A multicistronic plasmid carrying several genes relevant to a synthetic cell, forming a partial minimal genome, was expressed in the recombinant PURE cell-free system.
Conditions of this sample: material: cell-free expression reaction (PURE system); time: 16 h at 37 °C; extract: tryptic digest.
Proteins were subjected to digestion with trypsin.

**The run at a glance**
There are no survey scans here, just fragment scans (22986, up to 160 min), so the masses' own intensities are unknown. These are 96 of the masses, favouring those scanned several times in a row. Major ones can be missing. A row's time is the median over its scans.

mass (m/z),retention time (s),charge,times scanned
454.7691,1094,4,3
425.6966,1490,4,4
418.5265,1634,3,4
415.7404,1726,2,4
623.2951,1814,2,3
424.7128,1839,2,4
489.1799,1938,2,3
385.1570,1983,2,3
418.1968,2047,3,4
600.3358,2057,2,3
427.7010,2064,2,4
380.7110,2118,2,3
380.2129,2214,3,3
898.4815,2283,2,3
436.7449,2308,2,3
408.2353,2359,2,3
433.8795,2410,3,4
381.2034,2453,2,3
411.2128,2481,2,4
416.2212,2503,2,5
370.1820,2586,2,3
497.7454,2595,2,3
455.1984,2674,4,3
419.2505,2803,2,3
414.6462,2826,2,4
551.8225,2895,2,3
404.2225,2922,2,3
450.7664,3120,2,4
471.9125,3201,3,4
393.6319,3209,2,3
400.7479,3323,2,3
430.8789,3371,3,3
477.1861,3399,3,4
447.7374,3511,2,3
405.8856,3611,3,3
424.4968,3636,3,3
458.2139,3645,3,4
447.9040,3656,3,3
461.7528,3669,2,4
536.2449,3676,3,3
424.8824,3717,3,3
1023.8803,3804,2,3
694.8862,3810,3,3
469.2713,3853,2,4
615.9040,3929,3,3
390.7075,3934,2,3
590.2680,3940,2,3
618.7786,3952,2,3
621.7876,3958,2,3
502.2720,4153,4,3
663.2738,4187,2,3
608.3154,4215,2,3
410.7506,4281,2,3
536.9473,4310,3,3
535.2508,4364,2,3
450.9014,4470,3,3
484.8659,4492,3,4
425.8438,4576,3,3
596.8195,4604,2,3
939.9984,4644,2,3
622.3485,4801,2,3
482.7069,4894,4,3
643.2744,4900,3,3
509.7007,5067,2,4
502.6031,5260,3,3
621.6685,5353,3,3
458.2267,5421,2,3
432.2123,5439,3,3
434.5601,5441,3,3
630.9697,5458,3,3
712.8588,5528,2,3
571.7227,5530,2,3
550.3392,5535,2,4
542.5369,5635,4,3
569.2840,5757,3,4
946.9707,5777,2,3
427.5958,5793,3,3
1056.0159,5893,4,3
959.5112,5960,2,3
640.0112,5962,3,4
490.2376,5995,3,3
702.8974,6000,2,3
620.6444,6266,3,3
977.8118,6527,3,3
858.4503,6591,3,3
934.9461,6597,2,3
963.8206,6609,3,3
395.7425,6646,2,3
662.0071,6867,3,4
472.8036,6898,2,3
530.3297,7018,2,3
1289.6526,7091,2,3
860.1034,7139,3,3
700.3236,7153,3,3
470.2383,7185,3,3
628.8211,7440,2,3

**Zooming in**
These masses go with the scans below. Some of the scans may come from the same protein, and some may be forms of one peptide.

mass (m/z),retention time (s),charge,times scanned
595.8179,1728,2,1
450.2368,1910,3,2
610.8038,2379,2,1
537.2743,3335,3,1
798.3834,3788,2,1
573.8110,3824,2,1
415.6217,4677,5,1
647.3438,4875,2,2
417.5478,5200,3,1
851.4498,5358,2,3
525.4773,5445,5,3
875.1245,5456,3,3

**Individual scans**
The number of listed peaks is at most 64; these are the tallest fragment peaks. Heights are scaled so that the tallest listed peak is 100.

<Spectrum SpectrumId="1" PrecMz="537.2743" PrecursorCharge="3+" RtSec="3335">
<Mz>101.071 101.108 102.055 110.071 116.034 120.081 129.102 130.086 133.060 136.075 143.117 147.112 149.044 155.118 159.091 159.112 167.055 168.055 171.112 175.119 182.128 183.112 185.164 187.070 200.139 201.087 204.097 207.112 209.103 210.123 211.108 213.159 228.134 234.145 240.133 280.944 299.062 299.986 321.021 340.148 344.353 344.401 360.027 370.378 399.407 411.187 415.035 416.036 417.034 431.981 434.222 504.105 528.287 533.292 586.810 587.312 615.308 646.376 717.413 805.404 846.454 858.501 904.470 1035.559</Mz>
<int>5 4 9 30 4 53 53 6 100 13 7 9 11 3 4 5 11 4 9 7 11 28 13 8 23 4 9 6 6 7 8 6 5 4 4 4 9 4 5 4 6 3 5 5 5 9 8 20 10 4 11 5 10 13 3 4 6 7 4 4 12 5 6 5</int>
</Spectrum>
Candidate: KQVSDGVAHIHASFN (prob. 55%); none of these (prob. 45%)
From: Small ribosomal subunit protein uS11 (rpsK, P0A7S1, Escherichia coli), if the peptide is right
Explained peaks:
m/z 101.071: imm. Q
m/z 101.108: a1+
m/z 110.071: imm. H
m/z 116.034: y1-NH3+
m/z 120.081: b2-H2O++
m/z 133.060: y1+
m/z 228.134: GVA internal
m/z 240.133: b2-NH3+
m/z 586.810: b11++
m/z 587.312: a6+
m/z 615.308: b6+
m/z 805.404: p++
m/z 904.470: b9-H2O+
m/z 1035.559: b10+

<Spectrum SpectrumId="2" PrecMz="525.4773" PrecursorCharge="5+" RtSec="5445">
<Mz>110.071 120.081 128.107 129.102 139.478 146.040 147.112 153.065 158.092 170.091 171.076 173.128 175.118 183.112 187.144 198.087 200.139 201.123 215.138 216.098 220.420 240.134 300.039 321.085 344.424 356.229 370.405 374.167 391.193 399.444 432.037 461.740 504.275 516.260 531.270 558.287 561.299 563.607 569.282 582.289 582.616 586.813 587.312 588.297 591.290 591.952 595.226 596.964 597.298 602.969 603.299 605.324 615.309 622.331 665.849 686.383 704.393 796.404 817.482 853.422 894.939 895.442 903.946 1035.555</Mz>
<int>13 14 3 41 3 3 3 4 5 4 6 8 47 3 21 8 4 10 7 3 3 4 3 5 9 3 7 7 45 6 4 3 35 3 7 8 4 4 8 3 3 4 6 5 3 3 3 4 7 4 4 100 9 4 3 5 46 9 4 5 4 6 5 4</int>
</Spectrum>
Candidate: KQVSDGVAHIHASFNNTIVTITDR (prob. 99%)
From: Small ribosomal subunit protein uS11 (rpsK, P0A7S1, Escherichia coli)
Explained peaks:
m/z 110.071: imm. H
m/z 120.081: b2-H2O++
m/z 158.092: y1-NH3+
m/z 173.128: VT-CO internal
m/z 175.118: y1+
m/z 183.112: VT-H2O internal
m/z 187.144: TI-CO internal
m/z 198.087: NT-H2O internal
m/z 201.123: VT internal
m/z 215.138: TI internal
m/z 216.098: NT internal
m/z 240.134: b2-NH3+
m/z 356.229: b3+
m/z 374.167: y3-NH3+
m/z 391.193: y3+
m/z 461.740: b9++
m/z 504.275: y4+
m/z 531.270: b15+++
m/z 558.287: b5+
m/z 569.282: b16+++
m/z 586.813: b11++
m/z 587.312: y5-H2O+
m/z 588.297: y5-NH3+
m/z 597.298: b6-H2O+
m/z 602.969: b17+++
m/z 603.299: b17+++ isotope
m/z 605.324: y5+
m/z 615.309: b6+
m/z 622.331: b12++
m/z 665.849: b13++
m/z 686.383: y6-H2O+
m/z 704.393: y6+
m/z 796.404: b15++
m/z 817.482: y7+
m/z 853.422: b16++
m/z 894.939: b17-H2O++
m/z 895.442: b17-H2O++ isotope
m/z 903.946: b17++
m/z 1035.555: b10+

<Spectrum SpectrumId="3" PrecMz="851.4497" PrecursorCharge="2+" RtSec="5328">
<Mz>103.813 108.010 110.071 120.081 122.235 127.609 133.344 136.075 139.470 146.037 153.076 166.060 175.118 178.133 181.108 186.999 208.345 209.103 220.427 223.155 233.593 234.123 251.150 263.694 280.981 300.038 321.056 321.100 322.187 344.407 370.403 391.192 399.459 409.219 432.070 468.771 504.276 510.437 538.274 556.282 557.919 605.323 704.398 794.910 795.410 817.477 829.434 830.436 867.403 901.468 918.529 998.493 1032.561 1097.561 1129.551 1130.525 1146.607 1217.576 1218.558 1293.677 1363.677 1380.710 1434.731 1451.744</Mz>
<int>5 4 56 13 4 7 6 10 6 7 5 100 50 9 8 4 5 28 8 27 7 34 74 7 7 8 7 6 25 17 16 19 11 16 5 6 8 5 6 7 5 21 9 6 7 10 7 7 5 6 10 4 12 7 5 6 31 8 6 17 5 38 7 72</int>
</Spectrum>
Relative to scan 2, the neutral mass is about 921.47 Da lighter. The peaks in common include scan 2's y1+, y3+, y4+, y5+, y6+ and y7+.
Candidate: IHASFNNTIVTITDR (prob. 99%)
From: Small ribosomal subunit protein uS11 (rpsK, P0A7S1, Escherichia coli)
Explained peaks:
m/z 110.071: imm. H
m/z 120.081: imm. F
m/z 175.118: y1+
m/z 181.108: HA-CO internal
m/z 209.103: HA internal
m/z 223.155: a2+
m/z 251.150: b2+
m/z 322.187: b3+
m/z 391.192: y3+
m/z 409.219: b4+
m/z 504.276: y4+
m/z 538.274: b5-H2O+
m/z 556.282: b5+
m/z 605.323: y5+
m/z 704.398: y6+
m/z 794.910: y14++
m/z 795.410: y14++ isotope
m/z 817.477: y7+
m/z 867.403: b8-H2O+
m/z 918.529: y8+
m/z 998.493: b9+
m/z 1032.561: y9+
m/z 1097.561: b10+
m/z 1146.607: y10+
m/z 1293.677: y11+
m/z 1363.677: y12-NH3+
m/z 1380.710: y12+
m/z 1434.731: y13-NH3+
m/z 1451.744: y13+

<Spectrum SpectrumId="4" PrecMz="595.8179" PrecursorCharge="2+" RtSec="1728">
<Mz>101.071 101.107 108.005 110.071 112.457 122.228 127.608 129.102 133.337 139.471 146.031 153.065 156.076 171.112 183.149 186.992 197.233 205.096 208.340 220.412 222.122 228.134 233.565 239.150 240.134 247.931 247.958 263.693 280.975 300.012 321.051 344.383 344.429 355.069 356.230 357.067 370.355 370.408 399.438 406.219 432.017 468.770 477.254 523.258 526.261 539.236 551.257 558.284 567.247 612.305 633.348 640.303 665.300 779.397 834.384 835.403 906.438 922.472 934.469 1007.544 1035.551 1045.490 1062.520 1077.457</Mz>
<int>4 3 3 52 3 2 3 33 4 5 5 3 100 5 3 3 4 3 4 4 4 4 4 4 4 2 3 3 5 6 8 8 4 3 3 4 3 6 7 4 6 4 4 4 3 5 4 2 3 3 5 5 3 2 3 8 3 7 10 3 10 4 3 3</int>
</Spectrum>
Against scan 2, the neutral mass is about 1432.73 Da lighter. The peaks in common include that scan's b3+, b5+ and b10+.
Candidate: KQVSDGVAHIH (prob. 99%)
From: Small ribosomal subunit protein uS11 (rpsK, P0A7S1, Escherichia coli)
Explained peaks:
m/z 101.071: imm. Q
m/z 101.107: a1+
m/z 110.071: imm. H
m/z 156.076: y1+
m/z 171.112: VA internal
m/z 228.134: QV internal
m/z 239.150: b2-H2O+
m/z 240.134: b2-NH3+
m/z 356.230: b3+
m/z 406.219: y3+
m/z 477.254: y4+
m/z 523.258: y10-NH3++
m/z 558.284: b5+
m/z 633.348: y6+
m/z 835.403: y8+
m/z 922.472: b9+
m/z 934.469: y9+
m/z 1035.551: b10+
m/z 1045.490: y10-NH3+
m/z 1062.520: y10+

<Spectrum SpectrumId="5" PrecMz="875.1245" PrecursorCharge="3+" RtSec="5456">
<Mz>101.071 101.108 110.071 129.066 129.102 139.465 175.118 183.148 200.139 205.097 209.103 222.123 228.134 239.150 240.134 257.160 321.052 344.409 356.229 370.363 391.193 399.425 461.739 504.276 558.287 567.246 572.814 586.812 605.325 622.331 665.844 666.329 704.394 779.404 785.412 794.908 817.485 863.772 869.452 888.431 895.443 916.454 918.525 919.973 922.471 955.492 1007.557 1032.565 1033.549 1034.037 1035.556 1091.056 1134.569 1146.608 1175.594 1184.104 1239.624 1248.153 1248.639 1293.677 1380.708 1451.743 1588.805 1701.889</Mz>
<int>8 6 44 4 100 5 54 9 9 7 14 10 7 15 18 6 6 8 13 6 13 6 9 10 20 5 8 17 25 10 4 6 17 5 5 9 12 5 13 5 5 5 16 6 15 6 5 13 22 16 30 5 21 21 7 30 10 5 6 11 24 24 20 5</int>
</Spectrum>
Same neutral mass as scan 2, at another charge and at about the same time. Shared peaks include that scan's b12++, b13++, y1+, y3+, y4+, y5+, y6+ and y7+.
Candidate: KQVSDGVAHIHASFNNTIVTITDR (prob. 99%)
From: Small ribosomal subunit protein uS11 (rpsK, P0A7S1, Escherichia coli)
Explained peaks:
m/z 101.071: imm. Q
m/z 101.108: a1+
m/z 110.071: imm. H
m/z 175.118: y1+
m/z 200.139: QV-CO internal
m/z 209.103: AH internal
m/z 228.134: QV internal
m/z 239.150: b2-H2O+
m/z 240.134: b2-NH3+
m/z 257.160: b2+
m/z 356.229: b3+
m/z 391.193: y3+
m/z 461.739: b9++
m/z 504.276: y4+
m/z 558.287: b5+
m/z 586.812: b11++
m/z 605.325: y5+
m/z 622.331: b12++
m/z 665.844: b13++
m/z 704.394: y6+
m/z 785.412: b8+
m/z 794.908: y14++
m/z 817.485: y7+
m/z 869.452: p-NH3+++
m/z 918.525: y8+
m/z 919.973: y16++
m/z 922.471: b9+
m/z 955.492: y17++
m/z 1007.557: a10+
m/z 1032.565: y9+
m/z 1033.549: y19++
m/z 1035.556: b10+
m/z 1091.056: y20++
m/z 1134.569: y21++
m/z 1146.608: y10+
m/z 1175.594: y22-NH3++
m/z 1184.104: y22++
m/z 1239.624: y23-NH3++
m/z 1293.677: y11+
m/z 1380.708: y12+
m/z 1451.743: y13+
m/z 1588.805: y14+
m/z 1701.889: y15+

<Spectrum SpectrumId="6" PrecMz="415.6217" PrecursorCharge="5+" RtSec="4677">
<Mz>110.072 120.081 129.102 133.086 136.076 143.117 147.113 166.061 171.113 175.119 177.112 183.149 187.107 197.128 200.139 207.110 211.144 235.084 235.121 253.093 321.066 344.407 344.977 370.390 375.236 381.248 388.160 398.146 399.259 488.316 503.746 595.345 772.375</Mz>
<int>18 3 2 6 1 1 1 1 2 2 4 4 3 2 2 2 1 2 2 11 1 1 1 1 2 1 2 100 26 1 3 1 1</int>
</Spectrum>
Candidate: ITNITDVTPIPHN[Deamidated]GCRPPK (prob. 45%); none of these (prob. 55%)
From: Small ribosomal subunit protein uS11 (rpsK, P0A7S1, Escherichia coli), if the peptide is right
Explained peaks:
m/z 110.072: imm. H
m/z 129.102: y1-H2O+
m/z 147.113: y1+
m/z 171.113: y3++
m/z 197.128: b2-H2O+
m/z 503.746: y9++
m/z 772.375: y7+

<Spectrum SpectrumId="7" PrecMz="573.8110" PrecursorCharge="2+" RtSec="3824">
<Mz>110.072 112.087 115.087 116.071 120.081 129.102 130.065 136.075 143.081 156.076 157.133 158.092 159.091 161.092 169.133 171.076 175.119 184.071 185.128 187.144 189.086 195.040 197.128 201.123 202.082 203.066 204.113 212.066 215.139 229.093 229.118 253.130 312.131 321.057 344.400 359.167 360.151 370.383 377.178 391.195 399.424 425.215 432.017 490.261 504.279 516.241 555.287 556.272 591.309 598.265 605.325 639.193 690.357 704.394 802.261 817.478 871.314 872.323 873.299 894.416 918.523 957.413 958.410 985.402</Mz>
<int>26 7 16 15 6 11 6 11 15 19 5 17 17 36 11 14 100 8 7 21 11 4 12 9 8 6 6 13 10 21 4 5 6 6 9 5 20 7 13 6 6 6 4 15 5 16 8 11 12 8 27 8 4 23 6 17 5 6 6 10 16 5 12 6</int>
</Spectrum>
Relative to scan 3, the neutral mass is about 555.28 Da lighter. The peaks in common include that scan's y1+, y3+, y4+, y5+, y6+, y7+ and y8+.
Candidate: NNTIVTITDR (prob. 99%)
From: Small ribosomal subunit protein uS11 (rpsK, P0A7S1, Escherichia coli)
Explained peaks:
m/z 112.087: imm. R-NH3
m/z 158.092: y1-NH3+
m/z 175.119: y1+
m/z 212.066: b2-NH3+
m/z 229.093: b2+
m/z 312.131: b3-H2O+
m/z 391.195: y3+
m/z 425.215: b4-H2O+
m/z 504.279: y4+
m/z 605.325: y5+
m/z 704.394: y6+
m/z 817.478: y7+
m/z 918.523: y8+

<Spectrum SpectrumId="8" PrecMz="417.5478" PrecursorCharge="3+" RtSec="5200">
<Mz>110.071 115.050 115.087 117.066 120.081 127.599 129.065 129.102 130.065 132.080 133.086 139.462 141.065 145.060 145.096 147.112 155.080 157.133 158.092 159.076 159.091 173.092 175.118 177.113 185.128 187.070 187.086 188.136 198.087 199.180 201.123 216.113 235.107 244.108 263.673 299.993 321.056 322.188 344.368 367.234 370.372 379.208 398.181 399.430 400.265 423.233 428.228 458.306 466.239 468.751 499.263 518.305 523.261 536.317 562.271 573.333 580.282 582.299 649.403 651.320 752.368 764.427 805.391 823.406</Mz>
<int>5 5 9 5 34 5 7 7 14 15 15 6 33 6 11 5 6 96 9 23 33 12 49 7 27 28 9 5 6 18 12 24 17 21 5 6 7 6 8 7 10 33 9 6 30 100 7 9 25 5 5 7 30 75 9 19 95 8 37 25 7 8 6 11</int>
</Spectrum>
Candidate: ALGWATAGGSGFR (prob. 99%)
From: Small ribosomal subunit protein uS11 (rpsK, P0A7S1, Escherichia coli)
Explained peaks:
m/z 115.050: GG internal
m/z 117.066: GS-CO internal
m/z 120.081: imm. F
m/z 129.065: AG internal
m/z 145.060: GS internal
m/z 145.096: AT-CO internal
m/z 155.080: AT-H2O internal
m/z 157.133: a2+
m/z 158.092: y1-NH3+
m/z 159.091: imm. W
m/z 173.092: AT internal
m/z 175.118: y1+
m/z 185.128: b2+
m/z 216.113: GW-CO internal
m/z 244.108: GW internal
m/z 322.188: y2+
m/z 379.208: y3+
m/z 428.228: b4+
m/z 466.239: y4+
m/z 499.263: b5+
m/z 523.261: y5+
m/z 562.271: y6-H2O+
m/z 580.282: y6+
m/z 582.299: b6-H2O+
m/z 651.320: y7+
m/z 752.368: y8+
m/z 805.391: y9-H2O+
m/z 823.406: y9+

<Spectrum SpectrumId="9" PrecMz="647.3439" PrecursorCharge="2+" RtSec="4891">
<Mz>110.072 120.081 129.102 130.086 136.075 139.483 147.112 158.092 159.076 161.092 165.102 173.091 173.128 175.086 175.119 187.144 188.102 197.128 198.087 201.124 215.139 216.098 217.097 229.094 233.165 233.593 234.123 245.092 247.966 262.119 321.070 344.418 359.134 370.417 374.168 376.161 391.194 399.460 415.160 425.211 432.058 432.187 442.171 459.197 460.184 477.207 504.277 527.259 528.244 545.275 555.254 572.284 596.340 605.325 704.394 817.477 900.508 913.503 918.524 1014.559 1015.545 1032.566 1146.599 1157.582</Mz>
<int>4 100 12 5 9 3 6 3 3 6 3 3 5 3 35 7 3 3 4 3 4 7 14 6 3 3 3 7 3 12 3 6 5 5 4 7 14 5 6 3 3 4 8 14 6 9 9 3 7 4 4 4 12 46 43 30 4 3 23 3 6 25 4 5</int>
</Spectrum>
Compared with scan 7, the neutral mass is about 147.07 Da heavier. Recurring here: that scan's y1+, y3+, y4+, y5+, y6+, y7+ and y8+. Shifted by that mass: that scan's b2+ to 376.161 (b3+ here).
Candidate: FNNTIVTITDR (prob. 99%)
From: Small ribosomal subunit protein uS11 (rpsK, P0A7S1, Escherichia coli)
Explained peaks:
m/z 120.081: imm. F
m/z 158.092: y1-NH3+
m/z 173.128: VT-CO internal
m/z 175.119: y1+
m/z 187.144: TI-CO internal
m/z 188.102: NT-CO internal
m/z 197.128: TI-H2O internal
m/z 198.087: NT-H2O internal
m/z 201.124: VT internal
m/z 215.139: TI internal
m/z 216.098: NT internal
m/z 229.094: NN internal
m/z 234.123: a2+
m/z 245.092: b2-NH3+
m/z 262.119: b2+
m/z 359.134: b3-NH3+
m/z 374.168: y3-NH3+
m/z 376.161: b3+
m/z 391.194: y3+
m/z 459.197: b4-H2O+
m/z 460.184: b4-NH3+
m/z 477.207: b4+
m/z 504.277: y4+
m/z 572.284: b5-H2O+
m/z 605.325: y5+
m/z 704.394: y6+
m/z 817.477: y7+
m/z 900.508: y8-H2O+
m/z 918.524: y8+
m/z 1014.559: y9-H2O+
m/z 1015.545: y9-NH3+
m/z 1032.566: y9+

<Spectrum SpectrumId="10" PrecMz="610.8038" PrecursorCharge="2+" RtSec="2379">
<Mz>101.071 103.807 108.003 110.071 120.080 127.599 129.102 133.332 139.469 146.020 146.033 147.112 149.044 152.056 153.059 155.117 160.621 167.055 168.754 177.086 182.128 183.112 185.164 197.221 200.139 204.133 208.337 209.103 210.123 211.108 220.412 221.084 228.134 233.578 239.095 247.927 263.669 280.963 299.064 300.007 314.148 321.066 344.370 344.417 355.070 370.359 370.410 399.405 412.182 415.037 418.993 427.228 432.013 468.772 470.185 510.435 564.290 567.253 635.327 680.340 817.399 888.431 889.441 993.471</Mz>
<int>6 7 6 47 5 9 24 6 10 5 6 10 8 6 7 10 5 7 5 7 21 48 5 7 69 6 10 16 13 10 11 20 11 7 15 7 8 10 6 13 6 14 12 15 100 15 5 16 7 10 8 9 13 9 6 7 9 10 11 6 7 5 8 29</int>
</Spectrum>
Candidate: QVSDGVAHIHAS (prob. 99%)
From: Small ribosomal subunit protein uS11 (rpsK, P0A7S1, Escherichia coli)
Explained peaks:
m/z 101.071: a1+
m/z 110.071: imm. H
m/z 177.086: y2+
m/z 200.139: a2+
m/z 210.123: b2-H2O+
m/z 211.108: b2-NH3+
m/z 228.134: b2+
m/z 314.148: y3+
m/z 412.182: b4-H2O+
m/z 427.228: y4+
m/z 470.185: b5-NH3+
m/z 564.290: y5+
m/z 635.327: y6+
m/z 888.431: y9-H2O+
m/z 889.441: b9-H2O+
m/z 993.471: y10+

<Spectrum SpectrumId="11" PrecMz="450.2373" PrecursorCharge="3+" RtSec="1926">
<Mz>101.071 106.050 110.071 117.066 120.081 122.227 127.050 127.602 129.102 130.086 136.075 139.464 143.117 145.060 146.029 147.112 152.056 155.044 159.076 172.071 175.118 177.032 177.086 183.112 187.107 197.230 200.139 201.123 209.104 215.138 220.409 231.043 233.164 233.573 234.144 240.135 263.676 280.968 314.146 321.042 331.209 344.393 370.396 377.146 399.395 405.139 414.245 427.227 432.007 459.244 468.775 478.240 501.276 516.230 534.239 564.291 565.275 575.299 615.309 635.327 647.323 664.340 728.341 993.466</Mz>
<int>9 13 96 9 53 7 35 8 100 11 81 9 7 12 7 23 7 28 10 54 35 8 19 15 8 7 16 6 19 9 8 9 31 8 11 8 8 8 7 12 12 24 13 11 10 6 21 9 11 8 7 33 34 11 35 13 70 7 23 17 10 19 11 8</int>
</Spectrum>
Compared with scan 10, the neutral mass is about 128.10 Da heavier. The peaks in common include scan 10's y2+, y3+, y4+, y5+, y6+ and y10+.
Candidate: KQVSDGVAHIHAS (prob. 99%)
From: Small ribosomal subunit protein uS11 (rpsK, P0A7S1, Escherichia coli)
Explained peaks:
m/z 101.071: imm. Q
m/z 106.050: y1+
m/z 110.071: imm. H
m/z 120.081: b2-H2O++
m/z 159.076: y2-H2O+
m/z 177.086: y2+
m/z 240.135: b2-NH3+
m/z 314.146: y3+
m/z 427.227: y4+
m/z 459.244: AHIH internal
m/z 564.291: y5+
m/z 615.309: b6+
m/z 635.327: y6+
m/z 993.466: y10+

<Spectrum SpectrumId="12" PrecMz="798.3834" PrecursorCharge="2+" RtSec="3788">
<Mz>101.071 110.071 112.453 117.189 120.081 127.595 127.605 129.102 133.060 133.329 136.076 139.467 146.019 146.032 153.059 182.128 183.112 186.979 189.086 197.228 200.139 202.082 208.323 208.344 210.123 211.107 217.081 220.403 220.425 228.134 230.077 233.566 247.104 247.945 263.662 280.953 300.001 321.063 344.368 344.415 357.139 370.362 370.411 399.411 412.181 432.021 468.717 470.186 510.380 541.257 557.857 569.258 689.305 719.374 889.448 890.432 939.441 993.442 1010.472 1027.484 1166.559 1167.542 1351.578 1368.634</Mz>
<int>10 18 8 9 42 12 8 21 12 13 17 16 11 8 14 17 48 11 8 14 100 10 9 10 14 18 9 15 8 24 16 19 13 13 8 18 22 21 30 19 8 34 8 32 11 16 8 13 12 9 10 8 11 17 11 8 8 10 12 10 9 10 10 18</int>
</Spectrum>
Against scan 10, the neutral mass is about 375.16 Da heavier. Recurring here: that scan's b2+. Moved by the same mass: scan 10's y3+ to 689.305 (y6+ here), y5+ to 939.441 (y8+ here), y6+ to 1010.472 (y9+ here), y10+ to 1368.634 (y13+ here).
Candidate: QVSDGVAHIHASFNN (prob. 99%)
From: Small ribosomal subunit protein uS11 (rpsK, P0A7S1, Escherichia coli)
Explained peaks:
m/z 101.071: a1+
m/z 110.071: imm. H
m/z 120.081: imm. F
m/z 133.060: y1+
m/z 200.139: a2+
m/z 210.123: b2-H2O+
m/z 211.107: b2-NH3+
m/z 228.134: b2+
m/z 230.077: y2-NH3+
m/z 247.104: y2+
m/z 412.181: b4-H2O+
m/z 470.186: b5-NH3+
m/z 569.258: b6-NH3+
m/z 689.305: y6+
m/z 889.448: b9-H2O+
m/z 890.432: b9-NH3+
m/z 939.441: y8+
m/z 993.442: y9-NH3+
m/z 1010.472: y9+
m/z 1027.484: b10-NH3+
m/z 1166.559: y11+
m/z 1351.578: y13-NH3+
m/z 1368.634: y13+

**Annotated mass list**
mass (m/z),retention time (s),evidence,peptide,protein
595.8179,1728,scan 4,KQVSDGVAHIH,rpsK
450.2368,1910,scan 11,KQVSDGVAHIHAS,rpsK
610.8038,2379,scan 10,QVSDGVAHIHAS,rpsK
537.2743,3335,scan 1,KQVSDGVAHIHASFN (uncertain),"rpsK, if the peptide is right"
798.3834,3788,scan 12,QVSDGVAHIHASFNN,rpsK
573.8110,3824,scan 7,NNTIVTITDR,rpsK
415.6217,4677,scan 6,ITNITDVTPIPHN[Deamidated]GCRPPK (only a guess),"rpsK, if the peptide is right"
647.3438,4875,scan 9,FNNTIVTITDR,rpsK
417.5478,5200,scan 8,ALGWATAGGSGFR,rpsK
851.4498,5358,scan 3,IHASFNNTIVTITDR,rpsK
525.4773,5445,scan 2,KQVSDGVAHIHASFNNTIVTITDR,rpsK
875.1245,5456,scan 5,KQVSDGVAHIHASFNNTIVTITDR,rpsK

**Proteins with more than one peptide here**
- Scans 2, 3, 4, 5, 7, 8, 9, 10, 11 and 12: 9 peptides of Small ribosomal subunit protein uS11 (rpsK, P0A7S1, Escherichia coli). These scans cover residues 14-37 and 41-53 of its 129 residues. Scans 1 and 6 may belong here too.